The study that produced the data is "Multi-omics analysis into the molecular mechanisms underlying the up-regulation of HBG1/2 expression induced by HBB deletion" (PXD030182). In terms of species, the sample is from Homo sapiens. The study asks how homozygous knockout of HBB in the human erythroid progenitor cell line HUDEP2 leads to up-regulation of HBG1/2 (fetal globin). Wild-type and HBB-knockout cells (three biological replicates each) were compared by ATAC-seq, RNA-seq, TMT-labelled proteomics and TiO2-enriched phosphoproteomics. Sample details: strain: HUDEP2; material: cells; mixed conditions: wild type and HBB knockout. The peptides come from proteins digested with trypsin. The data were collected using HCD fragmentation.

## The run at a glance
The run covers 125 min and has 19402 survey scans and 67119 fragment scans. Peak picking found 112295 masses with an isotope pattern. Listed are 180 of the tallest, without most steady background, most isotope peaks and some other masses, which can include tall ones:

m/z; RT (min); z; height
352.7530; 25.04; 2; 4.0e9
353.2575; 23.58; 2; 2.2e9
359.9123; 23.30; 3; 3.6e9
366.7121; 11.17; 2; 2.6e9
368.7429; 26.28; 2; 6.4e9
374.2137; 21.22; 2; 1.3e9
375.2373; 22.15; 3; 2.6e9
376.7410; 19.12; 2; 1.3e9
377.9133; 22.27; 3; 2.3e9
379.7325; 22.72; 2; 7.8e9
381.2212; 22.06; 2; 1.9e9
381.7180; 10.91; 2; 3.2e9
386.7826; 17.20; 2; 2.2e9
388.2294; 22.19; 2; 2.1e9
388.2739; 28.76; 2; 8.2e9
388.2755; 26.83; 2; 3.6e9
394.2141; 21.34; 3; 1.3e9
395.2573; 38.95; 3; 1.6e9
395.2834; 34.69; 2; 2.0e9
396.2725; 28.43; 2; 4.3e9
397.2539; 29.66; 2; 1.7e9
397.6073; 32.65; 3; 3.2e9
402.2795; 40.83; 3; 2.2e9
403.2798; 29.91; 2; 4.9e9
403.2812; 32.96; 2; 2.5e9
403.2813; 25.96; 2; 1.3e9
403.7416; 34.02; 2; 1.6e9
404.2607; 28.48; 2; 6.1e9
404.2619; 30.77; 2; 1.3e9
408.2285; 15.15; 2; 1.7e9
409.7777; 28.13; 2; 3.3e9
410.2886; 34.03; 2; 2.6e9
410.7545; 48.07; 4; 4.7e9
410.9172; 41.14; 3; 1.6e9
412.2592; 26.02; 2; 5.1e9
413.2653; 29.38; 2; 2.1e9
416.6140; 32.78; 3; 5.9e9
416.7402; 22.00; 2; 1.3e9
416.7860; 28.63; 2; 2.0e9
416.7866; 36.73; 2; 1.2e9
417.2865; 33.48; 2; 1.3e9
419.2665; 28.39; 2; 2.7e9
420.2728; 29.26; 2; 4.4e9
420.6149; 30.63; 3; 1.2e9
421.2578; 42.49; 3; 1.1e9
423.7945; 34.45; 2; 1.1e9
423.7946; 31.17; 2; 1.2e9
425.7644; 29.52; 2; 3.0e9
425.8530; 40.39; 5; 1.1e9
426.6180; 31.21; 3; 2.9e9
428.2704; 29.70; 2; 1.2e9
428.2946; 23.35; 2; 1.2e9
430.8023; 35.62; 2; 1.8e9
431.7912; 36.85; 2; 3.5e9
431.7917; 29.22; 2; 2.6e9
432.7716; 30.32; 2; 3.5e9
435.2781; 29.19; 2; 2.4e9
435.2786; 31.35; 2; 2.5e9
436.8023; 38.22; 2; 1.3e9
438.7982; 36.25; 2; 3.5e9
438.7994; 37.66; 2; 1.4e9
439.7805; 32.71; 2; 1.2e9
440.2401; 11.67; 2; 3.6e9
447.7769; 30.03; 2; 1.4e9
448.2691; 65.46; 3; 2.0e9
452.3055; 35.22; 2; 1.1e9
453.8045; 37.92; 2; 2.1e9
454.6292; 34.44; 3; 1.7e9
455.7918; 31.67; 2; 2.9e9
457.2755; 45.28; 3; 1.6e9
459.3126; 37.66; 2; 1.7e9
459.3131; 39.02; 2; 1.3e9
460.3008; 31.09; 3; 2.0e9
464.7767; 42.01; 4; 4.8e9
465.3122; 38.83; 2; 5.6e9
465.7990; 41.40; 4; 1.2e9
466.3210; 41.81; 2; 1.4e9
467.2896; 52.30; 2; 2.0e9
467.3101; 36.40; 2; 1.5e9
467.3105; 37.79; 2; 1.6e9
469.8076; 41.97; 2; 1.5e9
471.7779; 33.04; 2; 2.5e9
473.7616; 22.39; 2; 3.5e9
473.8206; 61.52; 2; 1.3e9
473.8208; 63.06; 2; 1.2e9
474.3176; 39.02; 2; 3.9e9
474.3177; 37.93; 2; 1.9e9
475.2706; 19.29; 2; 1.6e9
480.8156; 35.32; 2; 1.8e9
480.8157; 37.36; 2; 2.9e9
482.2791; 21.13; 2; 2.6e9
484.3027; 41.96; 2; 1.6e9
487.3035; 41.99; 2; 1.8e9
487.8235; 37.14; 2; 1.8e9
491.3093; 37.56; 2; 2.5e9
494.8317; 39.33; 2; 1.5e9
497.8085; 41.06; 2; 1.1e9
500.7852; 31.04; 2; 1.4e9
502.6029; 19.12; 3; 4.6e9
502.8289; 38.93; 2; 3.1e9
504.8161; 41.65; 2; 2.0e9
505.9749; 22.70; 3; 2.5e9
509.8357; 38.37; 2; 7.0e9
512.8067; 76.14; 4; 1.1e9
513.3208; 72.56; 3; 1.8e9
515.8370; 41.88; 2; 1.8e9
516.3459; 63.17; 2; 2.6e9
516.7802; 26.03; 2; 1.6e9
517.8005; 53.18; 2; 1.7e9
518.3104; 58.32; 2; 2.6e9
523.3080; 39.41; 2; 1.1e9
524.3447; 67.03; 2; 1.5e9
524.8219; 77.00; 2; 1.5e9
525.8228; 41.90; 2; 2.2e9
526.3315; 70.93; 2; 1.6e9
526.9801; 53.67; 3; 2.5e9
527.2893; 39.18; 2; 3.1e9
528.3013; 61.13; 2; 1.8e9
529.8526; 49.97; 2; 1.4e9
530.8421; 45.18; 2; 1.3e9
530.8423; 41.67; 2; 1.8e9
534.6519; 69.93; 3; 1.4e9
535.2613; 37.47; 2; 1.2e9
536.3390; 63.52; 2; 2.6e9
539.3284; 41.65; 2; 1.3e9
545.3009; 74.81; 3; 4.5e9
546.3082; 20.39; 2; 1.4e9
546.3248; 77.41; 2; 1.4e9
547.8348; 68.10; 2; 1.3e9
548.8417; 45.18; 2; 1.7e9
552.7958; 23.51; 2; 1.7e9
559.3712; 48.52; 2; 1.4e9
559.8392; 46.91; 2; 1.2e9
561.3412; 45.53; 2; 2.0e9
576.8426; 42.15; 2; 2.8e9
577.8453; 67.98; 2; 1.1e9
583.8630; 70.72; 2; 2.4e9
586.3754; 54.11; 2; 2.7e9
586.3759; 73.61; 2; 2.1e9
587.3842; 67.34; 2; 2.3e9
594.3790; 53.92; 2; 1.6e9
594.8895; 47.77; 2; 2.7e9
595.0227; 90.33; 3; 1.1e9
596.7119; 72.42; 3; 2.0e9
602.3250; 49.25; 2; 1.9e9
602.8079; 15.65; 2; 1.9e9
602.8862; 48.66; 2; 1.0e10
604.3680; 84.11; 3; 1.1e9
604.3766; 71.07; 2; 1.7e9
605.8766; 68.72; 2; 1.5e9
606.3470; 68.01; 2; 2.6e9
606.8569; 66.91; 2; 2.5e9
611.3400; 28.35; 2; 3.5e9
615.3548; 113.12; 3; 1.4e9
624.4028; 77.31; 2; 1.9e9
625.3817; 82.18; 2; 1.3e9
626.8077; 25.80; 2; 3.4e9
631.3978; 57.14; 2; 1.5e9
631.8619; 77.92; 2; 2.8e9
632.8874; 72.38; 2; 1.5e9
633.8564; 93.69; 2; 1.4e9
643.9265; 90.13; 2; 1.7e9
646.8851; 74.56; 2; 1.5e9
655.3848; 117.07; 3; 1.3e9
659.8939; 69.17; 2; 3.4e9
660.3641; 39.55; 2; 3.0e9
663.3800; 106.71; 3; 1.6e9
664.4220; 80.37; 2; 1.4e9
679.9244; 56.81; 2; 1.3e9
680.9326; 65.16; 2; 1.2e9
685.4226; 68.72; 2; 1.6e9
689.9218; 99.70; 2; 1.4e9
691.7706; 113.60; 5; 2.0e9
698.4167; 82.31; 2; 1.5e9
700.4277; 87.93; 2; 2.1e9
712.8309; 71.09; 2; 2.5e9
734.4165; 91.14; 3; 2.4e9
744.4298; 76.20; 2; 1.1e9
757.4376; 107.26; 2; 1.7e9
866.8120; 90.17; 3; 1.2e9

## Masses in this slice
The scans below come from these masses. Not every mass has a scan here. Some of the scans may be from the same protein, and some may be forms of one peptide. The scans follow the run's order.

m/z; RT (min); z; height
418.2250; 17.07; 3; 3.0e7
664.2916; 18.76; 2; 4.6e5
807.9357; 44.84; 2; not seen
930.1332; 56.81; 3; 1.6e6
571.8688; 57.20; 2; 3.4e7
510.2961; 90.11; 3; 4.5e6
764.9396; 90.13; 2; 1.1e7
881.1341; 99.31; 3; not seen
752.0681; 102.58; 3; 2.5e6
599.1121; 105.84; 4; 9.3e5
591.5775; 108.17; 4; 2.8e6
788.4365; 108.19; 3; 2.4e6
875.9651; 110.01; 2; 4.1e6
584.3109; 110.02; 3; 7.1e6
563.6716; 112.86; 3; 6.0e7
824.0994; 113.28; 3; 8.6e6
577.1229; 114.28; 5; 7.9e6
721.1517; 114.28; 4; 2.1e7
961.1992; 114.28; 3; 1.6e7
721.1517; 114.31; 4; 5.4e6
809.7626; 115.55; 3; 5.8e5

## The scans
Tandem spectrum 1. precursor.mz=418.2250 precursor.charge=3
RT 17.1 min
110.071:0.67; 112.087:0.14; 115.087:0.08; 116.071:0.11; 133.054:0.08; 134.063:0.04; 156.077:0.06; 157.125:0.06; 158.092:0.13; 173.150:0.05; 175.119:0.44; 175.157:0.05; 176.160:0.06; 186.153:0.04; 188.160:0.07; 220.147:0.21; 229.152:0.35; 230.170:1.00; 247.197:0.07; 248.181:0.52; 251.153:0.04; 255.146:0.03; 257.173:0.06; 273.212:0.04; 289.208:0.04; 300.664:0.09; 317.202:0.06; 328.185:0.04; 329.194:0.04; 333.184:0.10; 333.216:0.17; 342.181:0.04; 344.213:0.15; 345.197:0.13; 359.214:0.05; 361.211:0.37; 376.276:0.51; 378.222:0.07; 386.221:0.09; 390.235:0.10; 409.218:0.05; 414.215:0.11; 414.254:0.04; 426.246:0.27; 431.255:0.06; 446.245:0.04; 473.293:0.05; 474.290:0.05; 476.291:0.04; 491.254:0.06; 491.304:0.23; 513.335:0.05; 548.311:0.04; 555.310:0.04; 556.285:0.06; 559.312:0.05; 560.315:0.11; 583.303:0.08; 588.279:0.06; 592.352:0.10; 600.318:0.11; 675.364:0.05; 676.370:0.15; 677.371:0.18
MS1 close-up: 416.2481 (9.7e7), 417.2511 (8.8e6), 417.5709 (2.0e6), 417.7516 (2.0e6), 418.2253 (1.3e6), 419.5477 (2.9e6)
Suggested sequence: [TMT6plex]-GGPDRDPGPR
Match confidence: secure, 99%
Peak assignments: 112.087 [Imm-R-NH3], 158.092 [y1-NH3], 175.119 [y1], 230.170 [cleaved tag], 255.146 [y2-NH3], 329.194 [y3], 344.213 [b2], 409.218 [y4-NH3], 414.215 [b6^2], 426.246 [y4], 491.254 [b8^2]

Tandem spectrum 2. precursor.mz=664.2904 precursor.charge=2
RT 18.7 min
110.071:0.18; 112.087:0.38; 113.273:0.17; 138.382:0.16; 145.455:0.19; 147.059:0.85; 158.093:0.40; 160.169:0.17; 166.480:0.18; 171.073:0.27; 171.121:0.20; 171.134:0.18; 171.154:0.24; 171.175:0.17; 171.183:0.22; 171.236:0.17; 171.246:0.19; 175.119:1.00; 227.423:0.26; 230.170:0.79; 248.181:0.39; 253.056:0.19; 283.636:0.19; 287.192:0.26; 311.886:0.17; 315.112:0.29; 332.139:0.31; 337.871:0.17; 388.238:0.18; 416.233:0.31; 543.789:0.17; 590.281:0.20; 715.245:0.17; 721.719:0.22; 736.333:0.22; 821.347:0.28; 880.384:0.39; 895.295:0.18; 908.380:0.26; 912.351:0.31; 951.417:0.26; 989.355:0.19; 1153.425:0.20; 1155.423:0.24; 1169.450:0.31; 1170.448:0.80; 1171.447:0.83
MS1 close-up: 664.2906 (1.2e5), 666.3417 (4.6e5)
Suggested sequence: [+229.1629]-GEC[+71.0371]C[+71.0371]GSAC[+71.0371]R
Match confidence: probable, 90%
Peak assignments: 112.087 [Imm-R-NH3], 158.093 [y1-NH3], 175.119 [y1], 230.170 [cleaved tag], 287.192 [b1], 332.139 [y2-NH3], 388.238 [a2], 416.233 [b2], 590.281 [b3], 821.347 [b5], 880.384 [a6], 908.380 [b6], 912.351 [y7]

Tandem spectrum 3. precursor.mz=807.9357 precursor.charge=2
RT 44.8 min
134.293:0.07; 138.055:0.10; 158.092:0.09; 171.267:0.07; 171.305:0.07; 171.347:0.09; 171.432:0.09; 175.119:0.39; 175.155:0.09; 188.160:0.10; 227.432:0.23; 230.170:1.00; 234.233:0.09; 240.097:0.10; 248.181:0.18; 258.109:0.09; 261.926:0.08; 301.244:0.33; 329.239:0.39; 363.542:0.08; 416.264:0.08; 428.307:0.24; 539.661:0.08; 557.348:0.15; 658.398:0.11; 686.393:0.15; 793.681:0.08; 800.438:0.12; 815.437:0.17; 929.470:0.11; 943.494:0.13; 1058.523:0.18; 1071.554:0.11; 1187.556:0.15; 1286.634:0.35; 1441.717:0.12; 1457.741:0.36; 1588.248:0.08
Suggested sequence: [TMT6plex]-VVEEEQQQQLR
Match confidence: secure, 99%
Peak assignments: 158.092 [y1-NH3], 175.119 [y1], 230.170 [cleaved tag], 240.097 [int(EQ-H2O)], 258.109 [int(EQ)], 301.244 [a1], 329.239 [b1], 416.264 [y3], 428.307 [b2], 557.348 [b3], 658.398 [a4], 686.393 [b4], 800.438 [y6], 815.437 [b5], 943.494 [b6], 1058.523 [y8], 1071.554 [b7], 1187.556 [y9], 1286.634 [y10]

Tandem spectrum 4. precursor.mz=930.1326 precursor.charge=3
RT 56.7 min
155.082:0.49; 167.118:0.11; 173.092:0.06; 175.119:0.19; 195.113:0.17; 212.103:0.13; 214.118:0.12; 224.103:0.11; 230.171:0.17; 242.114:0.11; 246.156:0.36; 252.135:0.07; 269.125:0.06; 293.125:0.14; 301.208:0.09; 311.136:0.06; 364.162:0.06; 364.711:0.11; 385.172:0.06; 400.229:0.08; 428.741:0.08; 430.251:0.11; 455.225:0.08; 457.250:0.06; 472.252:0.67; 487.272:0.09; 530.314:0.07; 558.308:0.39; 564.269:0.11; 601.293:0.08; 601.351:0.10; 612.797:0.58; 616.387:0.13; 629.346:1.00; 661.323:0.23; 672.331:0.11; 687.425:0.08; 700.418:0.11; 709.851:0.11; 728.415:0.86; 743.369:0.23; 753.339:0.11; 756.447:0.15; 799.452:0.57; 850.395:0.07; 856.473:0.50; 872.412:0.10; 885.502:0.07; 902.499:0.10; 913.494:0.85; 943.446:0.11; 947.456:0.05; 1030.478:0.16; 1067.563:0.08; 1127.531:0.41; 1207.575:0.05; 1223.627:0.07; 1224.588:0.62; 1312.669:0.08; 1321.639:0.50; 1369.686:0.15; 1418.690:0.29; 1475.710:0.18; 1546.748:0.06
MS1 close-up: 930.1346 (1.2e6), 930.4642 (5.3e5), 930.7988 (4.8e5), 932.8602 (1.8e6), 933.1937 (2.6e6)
Suggested sequence: [TMT6plex]-AEGAAVAGGPGSSAGPPPPSAEAAEPEAR picked at isotope +1
Match confidence: secure, 99%
Peak assignments: 155.082 [int(GP)], 167.118 [int(PP-CO)], 175.119 [y1], 195.113 [int(PP)], 212.103 [int(GGP)], 224.103 [int(PGS-H2O)], 230.171 [cleaved tag], 242.114 [int(PGS)], 246.156 [y2], 252.135 [int(GPP)], 269.125 [int(GGPG)], 301.208 [b1], 385.172 [int(PSAE)], 430.251 [b2], 455.225 [y4-NH3], 472.252 [y4], 487.272 [b3], 530.314 [a4], 558.308 [b4], 564.269 [y11^2], 601.293 [y5], 601.351 [a5], 612.797 [y12^2], 629.346 [b5], 661.323 [y13^2], 672.331 [y6], 700.418 [a6], 709.851 [y14^2], 728.415 [b6], 743.369 [y7], 799.452 [b7], 856.473 [b8], 872.412 [y8], 885.502 [a9], 913.494 [b9], 943.446 [y9], 1030.478 [y10], 1067.563 [b11], 1127.531 [y11], 1223.627 [b13-H2O], 1224.588 [y12], 1312.669 [b14], 1321.639 [y13], 1369.686 [b15], 1418.690 [y14], 1475.710 [y15], 1546.748 [y16]

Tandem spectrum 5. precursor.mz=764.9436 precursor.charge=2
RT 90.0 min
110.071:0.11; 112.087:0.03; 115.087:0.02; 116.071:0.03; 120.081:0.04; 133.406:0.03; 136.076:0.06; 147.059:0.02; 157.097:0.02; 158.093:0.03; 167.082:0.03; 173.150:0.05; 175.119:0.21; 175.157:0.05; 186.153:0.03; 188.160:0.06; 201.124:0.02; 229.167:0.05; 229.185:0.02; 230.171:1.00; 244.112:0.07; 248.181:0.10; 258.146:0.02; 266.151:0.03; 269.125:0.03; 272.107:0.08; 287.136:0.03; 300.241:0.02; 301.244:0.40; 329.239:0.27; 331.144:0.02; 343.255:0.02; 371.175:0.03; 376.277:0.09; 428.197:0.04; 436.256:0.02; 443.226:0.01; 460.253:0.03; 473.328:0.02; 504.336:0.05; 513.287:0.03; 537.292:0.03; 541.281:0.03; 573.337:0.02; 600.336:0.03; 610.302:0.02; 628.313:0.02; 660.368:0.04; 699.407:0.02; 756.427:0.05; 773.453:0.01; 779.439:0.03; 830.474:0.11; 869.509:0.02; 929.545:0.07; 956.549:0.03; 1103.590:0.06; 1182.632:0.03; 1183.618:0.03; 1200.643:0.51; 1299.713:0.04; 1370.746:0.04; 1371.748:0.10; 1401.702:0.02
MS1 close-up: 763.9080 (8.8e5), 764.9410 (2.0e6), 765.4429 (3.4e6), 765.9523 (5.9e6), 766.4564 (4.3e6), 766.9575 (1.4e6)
Suggested sequence: [+229.1629]-VPC[+71.0371]VGLSIGVER
Match confidence: probable, 90%
Peak assignments: 112.087 [Imm-R-NH3], 157.097 [int(VG)], 158.093 [y1-NH3], 175.119 [y1], 201.124 [int(LS)], 230.171 [cleaved tag], 244.112 [int(PC[+71.0371]-CO)], 258.146 [int(GLS)], 272.107 [int(PC[+71.0371])], 287.136 [y2-NH3], 301.244 [a1], 329.239 [b1], 331.144 [int(C[+71.0371]VG)], 371.175 [int(PC[+71.0371]V)], 428.197 [int(PC[+71.0371]VG)], 443.226 [y4-NH3], 460.253 [y4], 541.281 [int(PC[+71.0371]VGL)], 573.337 [y5], 600.336 [b3], 628.313 [int(PC[+71.0371]VGLS)], 660.368 [y6], 699.407 [b4], 756.427 [b5], 773.453 [y7], 830.474 [y8], 869.509 [b6], 929.545 [y9], 956.549 [b7], 1103.590 [y10], 1182.632 [y11-H2O], 1183.618 [y11-NH3], 1200.643 [y11]

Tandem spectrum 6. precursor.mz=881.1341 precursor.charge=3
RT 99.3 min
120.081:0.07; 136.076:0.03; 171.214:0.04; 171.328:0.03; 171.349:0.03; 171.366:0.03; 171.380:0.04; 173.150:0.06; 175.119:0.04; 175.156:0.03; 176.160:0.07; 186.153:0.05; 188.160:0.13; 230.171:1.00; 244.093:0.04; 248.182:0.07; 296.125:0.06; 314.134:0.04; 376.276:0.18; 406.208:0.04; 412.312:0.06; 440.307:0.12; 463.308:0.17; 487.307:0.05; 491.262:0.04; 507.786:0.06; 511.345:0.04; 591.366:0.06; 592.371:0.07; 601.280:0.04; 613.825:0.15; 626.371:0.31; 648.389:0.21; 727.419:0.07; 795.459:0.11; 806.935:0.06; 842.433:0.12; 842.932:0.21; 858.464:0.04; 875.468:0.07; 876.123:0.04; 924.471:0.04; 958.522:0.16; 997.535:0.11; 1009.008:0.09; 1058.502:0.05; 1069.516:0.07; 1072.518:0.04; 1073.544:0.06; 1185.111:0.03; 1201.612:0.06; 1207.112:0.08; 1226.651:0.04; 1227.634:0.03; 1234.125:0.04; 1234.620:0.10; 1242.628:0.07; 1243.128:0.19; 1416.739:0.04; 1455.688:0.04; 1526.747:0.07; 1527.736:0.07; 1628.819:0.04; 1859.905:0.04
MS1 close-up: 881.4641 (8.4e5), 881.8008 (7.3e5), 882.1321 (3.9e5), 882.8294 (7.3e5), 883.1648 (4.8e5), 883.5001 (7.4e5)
Suggested sequence: [TMT6plex]-PLADTMRPDTLQDYFGQSK[TMT6plex]
Match confidence: probable, 90%
Peak assignments: 120.081 [Imm-F], 136.076 [Imm-Y], 230.171 [cleaved tag], 296.125 [int(PDT-H2O)], 314.134 [int(PDT)], 376.276 [y1], 412.312 [a2], 440.307 [b2], 463.308 [y2], 507.786 [b7^2], 511.345 [b3], 591.366 [y3], 613.825 [b9^2], 626.371 [b4], 648.389 [y4], 727.419 [b5], 795.459 [y5], 842.433 [b13^2], 842.932 [b13^2+i], 858.464 [b6], 958.522 [y6], 997.535 [b7-NH3], 1073.544 [y7], 1201.612 [y8], 1226.651 [b9]

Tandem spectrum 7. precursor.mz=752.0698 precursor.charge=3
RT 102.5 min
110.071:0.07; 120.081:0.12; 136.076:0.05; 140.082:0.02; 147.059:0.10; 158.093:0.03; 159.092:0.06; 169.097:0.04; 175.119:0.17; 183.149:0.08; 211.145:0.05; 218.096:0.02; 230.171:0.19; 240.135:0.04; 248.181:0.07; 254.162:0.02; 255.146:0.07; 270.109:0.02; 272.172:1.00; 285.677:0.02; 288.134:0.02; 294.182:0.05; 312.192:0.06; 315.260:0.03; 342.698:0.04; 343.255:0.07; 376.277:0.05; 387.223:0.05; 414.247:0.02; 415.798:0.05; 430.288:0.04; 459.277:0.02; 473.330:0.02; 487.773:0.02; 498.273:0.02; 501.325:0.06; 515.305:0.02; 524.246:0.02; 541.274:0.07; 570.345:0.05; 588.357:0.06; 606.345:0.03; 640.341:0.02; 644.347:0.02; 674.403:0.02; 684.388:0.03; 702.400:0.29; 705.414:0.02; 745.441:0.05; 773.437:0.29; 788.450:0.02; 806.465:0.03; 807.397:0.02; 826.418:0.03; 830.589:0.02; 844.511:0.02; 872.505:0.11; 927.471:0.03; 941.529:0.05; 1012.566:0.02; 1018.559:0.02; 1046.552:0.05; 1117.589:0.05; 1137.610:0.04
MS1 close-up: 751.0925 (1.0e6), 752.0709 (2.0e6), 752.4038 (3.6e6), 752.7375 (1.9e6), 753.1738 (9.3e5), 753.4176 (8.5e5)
Suggested sequence: [+229.1629]-ISASNAVC[+71.0371]APLTWVPGDPR
Match confidence: probable, 90%
Peak assignments: 158.093 [y1-NH3], 159.092 [Imm-W], 169.097 [int(AP)], 175.119 [y1], 183.149 [int(PL-CO)], 211.145 [int(PL)], 230.171 [cleaved tag], 254.162 [y2-H2O], 255.146 [y2-NH3], 270.109 [int(PGD)], 272.172 [y2], 288.134 [int(TW)], 294.182 [int(PLT-H2O)], 312.192 [int(PLT)], 315.260 [a1], 343.255 [b1], 430.288 [b2], 473.330 [a3], 498.273 [int(PLTW)], 501.325 [b3], 524.246 [y5-NH3], 541.274 [y5], 570.345 [b4-H2O], 588.357 [b4], 640.341 [y6], 674.403 [a5], 684.388 [b5-H2O], 702.400 [b5], 745.441 [a6], 773.437 [b6], 826.418 [y7], 844.511 [a7], 872.505 [b7], 927.471 [y8], 1018.559 [a8], 1046.552 [b8], 1117.589 [b9], 1137.610 [y10]

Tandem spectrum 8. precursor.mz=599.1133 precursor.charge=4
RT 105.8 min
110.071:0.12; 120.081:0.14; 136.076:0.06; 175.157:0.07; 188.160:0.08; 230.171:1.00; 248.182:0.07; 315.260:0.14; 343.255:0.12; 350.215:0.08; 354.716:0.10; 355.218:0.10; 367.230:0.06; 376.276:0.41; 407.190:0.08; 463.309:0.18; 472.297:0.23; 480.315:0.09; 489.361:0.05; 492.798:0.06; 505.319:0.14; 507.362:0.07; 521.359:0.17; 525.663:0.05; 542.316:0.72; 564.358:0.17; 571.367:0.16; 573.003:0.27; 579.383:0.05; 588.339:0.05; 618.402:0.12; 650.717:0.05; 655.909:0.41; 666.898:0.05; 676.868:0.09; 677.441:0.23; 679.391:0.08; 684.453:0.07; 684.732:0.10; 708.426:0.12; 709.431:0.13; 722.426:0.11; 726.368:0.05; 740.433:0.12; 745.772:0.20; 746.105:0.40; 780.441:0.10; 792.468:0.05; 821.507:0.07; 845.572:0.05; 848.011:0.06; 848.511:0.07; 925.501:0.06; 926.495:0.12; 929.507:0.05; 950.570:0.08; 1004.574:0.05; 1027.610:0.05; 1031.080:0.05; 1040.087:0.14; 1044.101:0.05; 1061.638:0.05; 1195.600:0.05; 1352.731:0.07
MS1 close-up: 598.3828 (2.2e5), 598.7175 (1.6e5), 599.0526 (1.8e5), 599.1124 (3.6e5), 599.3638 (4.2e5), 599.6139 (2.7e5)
Suggested sequence: [TMT6plex]-IEVIK[TMT6plex]PGDLGVDLTSK[TMT6plex] with a sodium ion in place of a proton (+21.982 Da); the site is not settled
Match confidence: probable, 90%
Peak assignments: 230.171 [cleaved tag], 315.260 [a1], 343.255 [b1], 376.276 [y1], 407.190 [int(D[Cation:Na]LGV)], 463.309 [y2], 472.297 [b2], 521.359 [b5^2], 564.358 [y3], 571.367 [b3], 666.898 [b8^2], 676.868 [y11^2], 677.441 [y4], 684.453 [b4], 792.468 [y5], 1061.638 [y8], 1352.731 [y11]

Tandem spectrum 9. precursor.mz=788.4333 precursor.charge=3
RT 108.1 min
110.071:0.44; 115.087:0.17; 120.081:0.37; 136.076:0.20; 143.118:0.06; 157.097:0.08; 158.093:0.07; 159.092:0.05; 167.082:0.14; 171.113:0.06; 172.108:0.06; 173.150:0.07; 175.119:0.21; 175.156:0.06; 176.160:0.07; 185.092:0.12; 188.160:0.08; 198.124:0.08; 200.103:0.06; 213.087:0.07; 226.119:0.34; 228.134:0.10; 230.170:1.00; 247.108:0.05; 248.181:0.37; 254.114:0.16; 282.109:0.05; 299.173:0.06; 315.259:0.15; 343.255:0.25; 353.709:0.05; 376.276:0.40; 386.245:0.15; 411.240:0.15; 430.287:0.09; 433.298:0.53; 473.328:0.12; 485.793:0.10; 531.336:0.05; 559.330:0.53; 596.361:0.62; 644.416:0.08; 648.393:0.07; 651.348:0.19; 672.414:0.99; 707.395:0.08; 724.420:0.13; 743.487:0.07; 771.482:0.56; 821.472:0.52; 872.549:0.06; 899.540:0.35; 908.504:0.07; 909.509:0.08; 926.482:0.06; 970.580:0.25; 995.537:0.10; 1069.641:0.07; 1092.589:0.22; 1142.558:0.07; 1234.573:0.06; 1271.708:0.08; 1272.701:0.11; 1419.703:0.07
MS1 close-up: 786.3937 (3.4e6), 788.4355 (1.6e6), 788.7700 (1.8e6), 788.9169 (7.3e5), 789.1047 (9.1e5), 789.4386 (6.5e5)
Suggested sequence: [TMT6plex]-LSELVQAVSDPSSPQYGK[TMT6plex]
Match confidence: secure, 99%
Peak assignments: 136.076 [Imm-Y], 143.118 [int(AV-CO)], 157.097 [int(PS-CO)], 167.082 [int(PS-H2O)], 171.113 [int(AV)], 172.108 [int(QA-CO)], 185.092 [int(PS)], 198.124 [int(PQ-CO)], 200.103 [int(QA)], 213.087 [int(DP)], 226.119 [int(PQ)], 228.134 [int(VQ)], 230.170 [cleaved tag], 299.173 [int(VQA)], 315.259 [a1], 343.255 [b1], 376.276 [y1], 411.240 [y5^2], 430.287 [b2], 433.298 [y2], 531.336 [a3], 559.330 [b3], 596.361 [y3], 644.416 [a4], 672.414 [b4], 707.395 [y4-NH3], 724.420 [y4], 743.487 [a5], 771.482 [b5], 821.472 [y5], 899.540 [b6], 908.504 [y6], 970.580 [b7], 995.537 [y7], 1069.641 [b8], 1092.589 [y8], 1271.708 [b10], 1272.701 [b10+i]

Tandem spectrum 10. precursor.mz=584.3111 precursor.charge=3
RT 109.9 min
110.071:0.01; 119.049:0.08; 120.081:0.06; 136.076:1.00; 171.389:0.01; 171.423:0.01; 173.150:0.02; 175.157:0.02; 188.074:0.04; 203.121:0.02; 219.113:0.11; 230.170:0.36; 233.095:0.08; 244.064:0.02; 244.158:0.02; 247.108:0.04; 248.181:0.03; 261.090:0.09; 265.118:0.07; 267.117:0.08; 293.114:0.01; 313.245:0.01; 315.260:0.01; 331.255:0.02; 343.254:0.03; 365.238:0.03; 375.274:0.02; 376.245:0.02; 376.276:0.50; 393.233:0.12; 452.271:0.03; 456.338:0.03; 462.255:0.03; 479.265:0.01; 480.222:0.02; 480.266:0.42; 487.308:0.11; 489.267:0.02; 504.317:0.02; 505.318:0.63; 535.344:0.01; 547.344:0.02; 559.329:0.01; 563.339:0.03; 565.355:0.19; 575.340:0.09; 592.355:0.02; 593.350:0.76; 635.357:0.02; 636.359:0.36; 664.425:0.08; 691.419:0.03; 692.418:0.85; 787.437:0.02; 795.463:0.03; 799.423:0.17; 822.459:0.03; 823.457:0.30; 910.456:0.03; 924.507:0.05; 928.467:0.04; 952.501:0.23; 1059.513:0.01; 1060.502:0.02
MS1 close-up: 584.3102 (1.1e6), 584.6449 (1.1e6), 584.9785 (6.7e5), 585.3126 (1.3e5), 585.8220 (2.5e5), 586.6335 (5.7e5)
Suggested sequence: [TMT6plex]-YSLVMEYMEK[TMT6plex]
Match confidence: secure, 99%
Peak assignments: 136.076 [Imm-Y], 230.170 [cleaved tag], 233.095 [int(ME-CO)], 244.158 [y2-H2O^2], 261.090 [int(ME)], 265.118 [int(EY-CO)], 293.114 [int(EY)], 365.238 [a1], 376.276 [y1], 393.233 [b1], 452.271 [a2], 462.255 [b2-H2O], 480.266 [b2], 487.308 [y2-H2O], 505.318 [y2], 565.355 [a3], 575.340 [b3-H2O], 593.350 [b3], 636.359 [y3], 664.425 [a4], 692.418 [b4], 795.463 [a5], 799.423 [y4], 823.457 [b5], 910.456 [y5-H2O], 924.507 [a6], 928.467 [y5], 952.501 [b6], 1059.513 [y6]

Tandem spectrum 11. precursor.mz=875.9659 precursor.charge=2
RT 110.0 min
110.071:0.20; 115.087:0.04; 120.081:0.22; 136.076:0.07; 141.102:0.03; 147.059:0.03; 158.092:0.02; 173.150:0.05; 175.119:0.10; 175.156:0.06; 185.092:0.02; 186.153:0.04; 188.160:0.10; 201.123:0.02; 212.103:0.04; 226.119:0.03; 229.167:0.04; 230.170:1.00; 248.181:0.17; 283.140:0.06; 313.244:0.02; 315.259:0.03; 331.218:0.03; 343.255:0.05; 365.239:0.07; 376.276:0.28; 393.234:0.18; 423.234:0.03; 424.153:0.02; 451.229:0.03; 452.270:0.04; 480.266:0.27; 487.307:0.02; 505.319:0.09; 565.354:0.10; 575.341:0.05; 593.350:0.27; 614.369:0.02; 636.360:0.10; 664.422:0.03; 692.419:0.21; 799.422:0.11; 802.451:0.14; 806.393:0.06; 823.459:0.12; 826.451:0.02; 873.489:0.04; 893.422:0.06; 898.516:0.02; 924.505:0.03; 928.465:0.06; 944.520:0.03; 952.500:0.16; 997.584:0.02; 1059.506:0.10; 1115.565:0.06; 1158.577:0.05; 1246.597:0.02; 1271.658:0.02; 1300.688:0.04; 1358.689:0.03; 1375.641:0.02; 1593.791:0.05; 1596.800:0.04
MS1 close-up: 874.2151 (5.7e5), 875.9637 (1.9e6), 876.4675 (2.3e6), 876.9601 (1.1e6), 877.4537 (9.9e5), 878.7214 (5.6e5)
Same neutral mass as scan 10, in a different charge state and at about the same time. Shared peaks include that scan's b5, b6, y1, y2, y3, y4, y5 and y6.
Suggested sequence: [TMT6plex]-YSLVMEYMEK[TMT6plex]
Match confidence: secure, 99%
Peak assignments: 136.076 [Imm-Y], 201.123 [int(SL)], 230.170 [cleaved tag], 365.239 [a1], 376.276 [y1], 393.234 [b1], 424.153 [int(MEY)], 452.270 [a2], 480.266 [b2], 487.307 [y2-H2O], 505.319 [y2], 565.354 [a3], 575.341 [b3-H2O], 593.350 [b3], 636.360 [y3], 664.422 [a4], 692.419 [b4], 799.422 [y4], 823.459 [b5], 924.505 [a6], 928.465 [y5], 952.500 [b6], 1059.506 [y6], 1115.565 [b7], 1158.577 [y7], 1246.597 [b8], 1271.658 [y8], 1358.689 [y9], 1375.641 [b9]

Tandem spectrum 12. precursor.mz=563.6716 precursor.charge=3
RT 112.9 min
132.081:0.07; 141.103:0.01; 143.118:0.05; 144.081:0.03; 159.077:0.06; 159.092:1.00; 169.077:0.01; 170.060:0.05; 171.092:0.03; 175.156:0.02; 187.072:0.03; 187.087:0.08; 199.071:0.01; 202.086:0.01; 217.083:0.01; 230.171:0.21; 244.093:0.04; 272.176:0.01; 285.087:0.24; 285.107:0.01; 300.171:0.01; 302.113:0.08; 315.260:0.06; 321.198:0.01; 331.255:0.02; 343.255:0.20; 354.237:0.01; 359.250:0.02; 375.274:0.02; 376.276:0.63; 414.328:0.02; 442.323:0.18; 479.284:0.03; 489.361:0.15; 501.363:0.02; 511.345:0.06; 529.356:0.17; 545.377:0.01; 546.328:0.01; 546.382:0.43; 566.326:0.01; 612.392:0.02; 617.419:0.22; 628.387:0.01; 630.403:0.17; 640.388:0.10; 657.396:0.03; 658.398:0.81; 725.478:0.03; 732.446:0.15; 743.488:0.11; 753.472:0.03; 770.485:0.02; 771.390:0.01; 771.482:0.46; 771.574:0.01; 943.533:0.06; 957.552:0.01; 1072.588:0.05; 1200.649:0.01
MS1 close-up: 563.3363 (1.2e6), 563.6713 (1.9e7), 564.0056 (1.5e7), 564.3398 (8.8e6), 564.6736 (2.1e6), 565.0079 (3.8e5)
Suggested sequence: [TMT6plex]-LVSELWDAGIK[TMT6plex]
Match confidence: secure, 99%
Peak assignments: 159.077 [int(DA-CO)], 159.092 [Imm-W], 187.072 [int(DA)], 199.071 [int(SE-H2O)], 217.083 [int(SE)], 230.171 [cleaved tag], 244.093 [int(DAG)], 272.176 [int(LW-CO)], 300.171 [int(LW)], 302.113 [int(WD)], 315.260 [a1], 343.255 [b1], 359.250 [y1-NH3], 376.276 [y1], 414.328 [a2], 442.323 [b2], 489.361 [y2], 501.363 [a3], 511.345 [b3-H2O], 529.356 [b3], 546.382 [y3], 617.419 [y4], 630.403 [a4], 640.388 [b4-H2O], 658.398 [b4], 732.446 [y5], 743.488 [a5], 753.472 [b5-H2O], 771.482 [b5], 1072.588 [b7], 1200.649 [b9]

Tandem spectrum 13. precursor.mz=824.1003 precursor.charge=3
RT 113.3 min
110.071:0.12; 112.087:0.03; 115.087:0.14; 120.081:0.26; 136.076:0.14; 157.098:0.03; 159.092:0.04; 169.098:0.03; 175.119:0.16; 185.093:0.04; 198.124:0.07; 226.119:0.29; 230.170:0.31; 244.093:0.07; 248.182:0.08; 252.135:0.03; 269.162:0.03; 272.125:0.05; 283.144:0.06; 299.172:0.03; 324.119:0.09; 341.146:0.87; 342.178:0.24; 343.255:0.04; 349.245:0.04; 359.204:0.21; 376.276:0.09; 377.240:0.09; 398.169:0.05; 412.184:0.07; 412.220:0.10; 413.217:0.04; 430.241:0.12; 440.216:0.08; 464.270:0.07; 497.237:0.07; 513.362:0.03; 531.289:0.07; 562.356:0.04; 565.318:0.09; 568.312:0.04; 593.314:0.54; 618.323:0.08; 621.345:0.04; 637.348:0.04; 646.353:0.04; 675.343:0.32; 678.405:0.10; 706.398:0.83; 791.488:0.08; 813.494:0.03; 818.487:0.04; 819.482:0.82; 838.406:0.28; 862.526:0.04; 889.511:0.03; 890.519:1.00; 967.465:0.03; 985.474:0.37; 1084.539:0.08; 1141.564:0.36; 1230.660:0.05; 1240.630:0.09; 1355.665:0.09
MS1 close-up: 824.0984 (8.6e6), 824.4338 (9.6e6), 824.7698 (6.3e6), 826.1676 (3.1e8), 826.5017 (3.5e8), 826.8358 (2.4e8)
Suggested sequence: [TMT6plex]-FSELLAPQDVGVFYGSTAPSR
Match confidence: secure, 99%
Peak assignments: 112.087 [Imm-R-NH3], 120.081 [Imm-F], 136.076 [Imm-Y], 157.098 [int(VG)], 169.098 [int(AP)], 175.119 [y1], 185.093 [int(PS)], 198.124 [int(PQ-CO)], 226.119 [int(PQ)], 230.170 [cleaved tag], 244.093 [int(QD)], 272.125 [int(DVG)], 341.146 [int(PQD)], 342.178 [y3-NH3], 349.245 [a1], 359.204 [y3], 377.240 [b1], 412.184 [int(APQD)], 413.217 [y4-NH3], 430.241 [y4], 440.216 [int(PQDV)], 464.270 [b2], 497.237 [int(PQDVG)], 531.289 [y5], 565.318 [a3], 593.314 [b3], 618.323 [y6], 675.343 [y7], 678.405 [a4], 706.398 [b4], 791.488 [a5], 819.482 [b5], 838.406 [y8], 862.526 [a6], 890.519 [b6], 967.465 [y9-H2O], 985.474 [y9], 1084.539 [y10], 1141.564 [y11], 1230.660 [b9], 1240.630 [y12], 1355.665 [y13]

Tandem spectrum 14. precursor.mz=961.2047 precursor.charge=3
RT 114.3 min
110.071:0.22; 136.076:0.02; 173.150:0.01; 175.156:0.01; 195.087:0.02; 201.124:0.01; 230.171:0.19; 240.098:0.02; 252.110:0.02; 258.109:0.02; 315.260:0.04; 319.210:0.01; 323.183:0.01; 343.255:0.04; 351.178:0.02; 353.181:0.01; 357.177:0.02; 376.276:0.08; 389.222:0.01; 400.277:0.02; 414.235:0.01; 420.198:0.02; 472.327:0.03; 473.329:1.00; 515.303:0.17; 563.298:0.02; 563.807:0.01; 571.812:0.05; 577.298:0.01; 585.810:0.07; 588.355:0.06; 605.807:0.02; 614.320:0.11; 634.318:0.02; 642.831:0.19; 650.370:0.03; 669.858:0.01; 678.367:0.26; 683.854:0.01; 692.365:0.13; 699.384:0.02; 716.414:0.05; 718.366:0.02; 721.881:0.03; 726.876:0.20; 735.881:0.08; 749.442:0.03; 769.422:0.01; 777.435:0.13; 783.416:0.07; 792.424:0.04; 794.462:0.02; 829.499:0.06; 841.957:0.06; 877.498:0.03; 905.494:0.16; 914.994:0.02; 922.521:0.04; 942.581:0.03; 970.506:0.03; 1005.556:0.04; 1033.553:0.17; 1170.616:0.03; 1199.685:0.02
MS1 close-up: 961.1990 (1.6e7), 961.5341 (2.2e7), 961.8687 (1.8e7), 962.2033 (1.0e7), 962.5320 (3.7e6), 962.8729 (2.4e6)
Suggested sequence: [TMT6plex]-IGDYVQQHGGVSLVEQLLQDPK[TMT6plex]
Match confidence: secure, 99%
Peak assignments: 110.071 [Imm-H], 136.076 [Imm-Y], 195.087 [int(HG)], 201.124 [int(SL)], 230.171 [cleaved tag], 240.098 [int(EQ-H2O)], 252.110 [int(HGG)], 258.109 [int(EQ)], 315.260 [a1], 343.255 [b1], 351.178 [int(HGGV)], 357.177 [int(VEQ)], 376.276 [y1], 400.277 [b2], 473.329 [y2], 515.303 [b3], 577.298 [b8-NH3^2], 585.810 [b8^2], 588.355 [y3], 605.807 [b9-NH3^2], 614.320 [b9^2], 634.318 [b10-NH3^2], 642.831 [b10^2], 650.370 [a4], 678.367 [b4], 683.854 [b11-NH3^2], 692.365 [b11^2], 699.384 [y4-NH3], 716.414 [y4], 726.876 [b12-H2O^2], 735.881 [b12^2], 749.442 [a5], 777.435 [b5], 783.416 [b13-H2O^2], 792.424 [b13^2], 829.499 [y5], 841.957 [b14^2], 877.498 [a6], 905.494 [b6], 942.581 [y6], 970.506 [b16^2], 1005.556 [a7], 1033.553 [b7], 1170.616 [b8], 1199.685 [y8]

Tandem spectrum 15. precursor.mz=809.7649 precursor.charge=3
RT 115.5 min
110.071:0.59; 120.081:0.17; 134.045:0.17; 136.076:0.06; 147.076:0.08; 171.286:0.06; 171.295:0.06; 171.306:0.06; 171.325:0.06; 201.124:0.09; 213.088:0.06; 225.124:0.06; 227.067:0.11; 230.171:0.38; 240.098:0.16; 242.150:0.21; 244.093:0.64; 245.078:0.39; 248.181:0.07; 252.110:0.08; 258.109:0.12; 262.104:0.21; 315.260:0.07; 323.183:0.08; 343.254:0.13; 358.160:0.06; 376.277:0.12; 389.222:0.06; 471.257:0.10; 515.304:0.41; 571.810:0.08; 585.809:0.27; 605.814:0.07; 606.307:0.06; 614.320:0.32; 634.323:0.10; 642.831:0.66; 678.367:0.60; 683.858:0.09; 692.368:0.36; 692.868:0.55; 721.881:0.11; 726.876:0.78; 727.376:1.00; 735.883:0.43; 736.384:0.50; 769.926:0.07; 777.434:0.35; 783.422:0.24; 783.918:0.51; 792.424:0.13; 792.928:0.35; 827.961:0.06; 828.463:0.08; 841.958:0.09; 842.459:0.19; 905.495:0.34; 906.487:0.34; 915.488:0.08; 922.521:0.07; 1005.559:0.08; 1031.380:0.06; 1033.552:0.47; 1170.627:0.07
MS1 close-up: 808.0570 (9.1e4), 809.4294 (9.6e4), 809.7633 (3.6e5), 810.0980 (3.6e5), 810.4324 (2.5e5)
Compared with scan 14, this peptide measures about 454.32 Da lighter. Recurring here: scan 14's b7, b8^2, b9^2, b10^2, b11^2, b12^2, b13^2 and b14^2.
Suggested sequence: [TMT6plex]-IGDYVQQHGGVSLVEQLLQD
Match confidence: secure, 99%
Peak assignments: 110.071 [Imm-H], 134.045 [y1], 136.076 [Imm-Y], 201.124 [int(SL)], 230.171 [cleaved tag], 240.098 [int(EQ-H2O)], 242.150 [int(QL)], 244.093 [y2-H2O], 245.078 [y2-NH3], 252.110 [int(HGG)], 258.109 [int(EQ)], 262.104 [y2], 315.260 [a1], 343.254 [b1], 358.160 [y3-NH3], 515.304 [b3], 585.809 [b8^2], 614.320 [b9^2], 634.323 [b10-NH3^2], 642.831 [b10^2], 678.367 [b4], 683.858 [b11-NH3^2], 692.368 [b11^2], 692.868 [b11^2+i], 726.876 [b12-H2O^2], 727.376 [b12-H2O^2+i], 735.883 [b12^2], 736.384 [b12^2+i], 777.434 [b5], 783.422 [b13-H2O^2], 783.918 [b13-NH3^2], 792.424 [b13^2], 841.958 [b14^2], 905.495 [b6], 906.487 [b15^2], 1005.559 [a7], 1033.552 [b7]

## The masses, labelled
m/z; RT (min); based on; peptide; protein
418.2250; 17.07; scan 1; [TMT6plex]-GGPDRDPGPR; PER1
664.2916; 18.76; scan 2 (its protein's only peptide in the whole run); [+229.1629]-GEC[+71.0371]C[+71.0371]GSAC[+71.0371]R; C1orf53 (rests on one peptide)
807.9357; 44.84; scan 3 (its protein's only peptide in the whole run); [TMT6plex]-VVEEEQQQQLR; FBXW7 (rests on one peptide)
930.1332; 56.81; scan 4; [TMT6plex]-AEGAAVAGGPGSSAGPPPPSAEAAEPEAR picked at isotope +1; PER1
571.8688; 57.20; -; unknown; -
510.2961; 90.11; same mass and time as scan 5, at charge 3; [+229.1629]-VPC[+71.0371]VGLSIGVER; HARS1 (or a close relative)
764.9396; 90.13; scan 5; [+229.1629]-VPC[+71.0371]VGLSIGVER; HARS1 (or a close relative)
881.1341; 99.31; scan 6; [TMT6plex]-PLADTMRPDTLQDYFGQSK[TMT6plex]; WRNIP1
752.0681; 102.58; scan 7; [+229.1629]-ISASNAVC[+71.0371]APLTWVPGDPR; MED4
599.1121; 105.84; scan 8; [TMT6plex]-IEVIK[TMT6plex]PGDLGVDLTSK[TMT6plex], carrying a sodium ion in place of a proton (+21.982 Da) at an undetermined site; ETFB
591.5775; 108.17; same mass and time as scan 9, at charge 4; [TMT6plex]-LSELVQAVSDPSSPQYGK[TMT6plex]; TPP1
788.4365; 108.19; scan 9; [TMT6plex]-LSELVQAVSDPSSPQYGK[TMT6plex]; TPP1
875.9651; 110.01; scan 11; [TMT6plex]-YSLVMEYMEK[TMT6plex]; RIPK1
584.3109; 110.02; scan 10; [TMT6plex]-YSLVMEYMEK[TMT6plex]; RIPK1
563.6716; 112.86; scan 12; [TMT6plex]-LVSELWDAGIK[TMT6plex]; HARS1
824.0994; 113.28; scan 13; [TMT6plex]-FSELLAPQDVGVFYGSTAPSR; PER1
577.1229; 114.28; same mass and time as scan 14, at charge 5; [TMT6plex]-IGDYVQQHGGVSLVEQLLQDPK[TMT6plex]; HARS1
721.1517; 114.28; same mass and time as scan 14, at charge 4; [TMT6plex]-IGDYVQQHGGVSLVEQLLQDPK[TMT6plex]; HARS1
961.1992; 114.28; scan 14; [TMT6plex]-IGDYVQQHGGVSLVEQLLQDPK[TMT6plex]; HARS1
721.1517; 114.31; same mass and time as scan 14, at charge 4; [TMT6plex]-IGDYVQQHGGVSLVEQLLQDPK[TMT6plex]; HARS1
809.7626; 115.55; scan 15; [TMT6plex]-IGDYVQQHGGVSLVEQLLQD; HARS1

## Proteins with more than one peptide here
- Scans 1, 4 and 13: 3 peptides of Period circadian protein homolog 1 (PER1, O15534). These scans cover residues 254-274, 303-312 and 995-1023 of its 1290 residues.
- Scans 5, 12, 14 and 15: 4 peptides of Histidine--tRNA ligase, cytoplasmic (HARS1, P12081). These scans cover residues 267-288, 377-388 and 427-437 of its 509 residues. 1 of the peptides could also come from a close relative.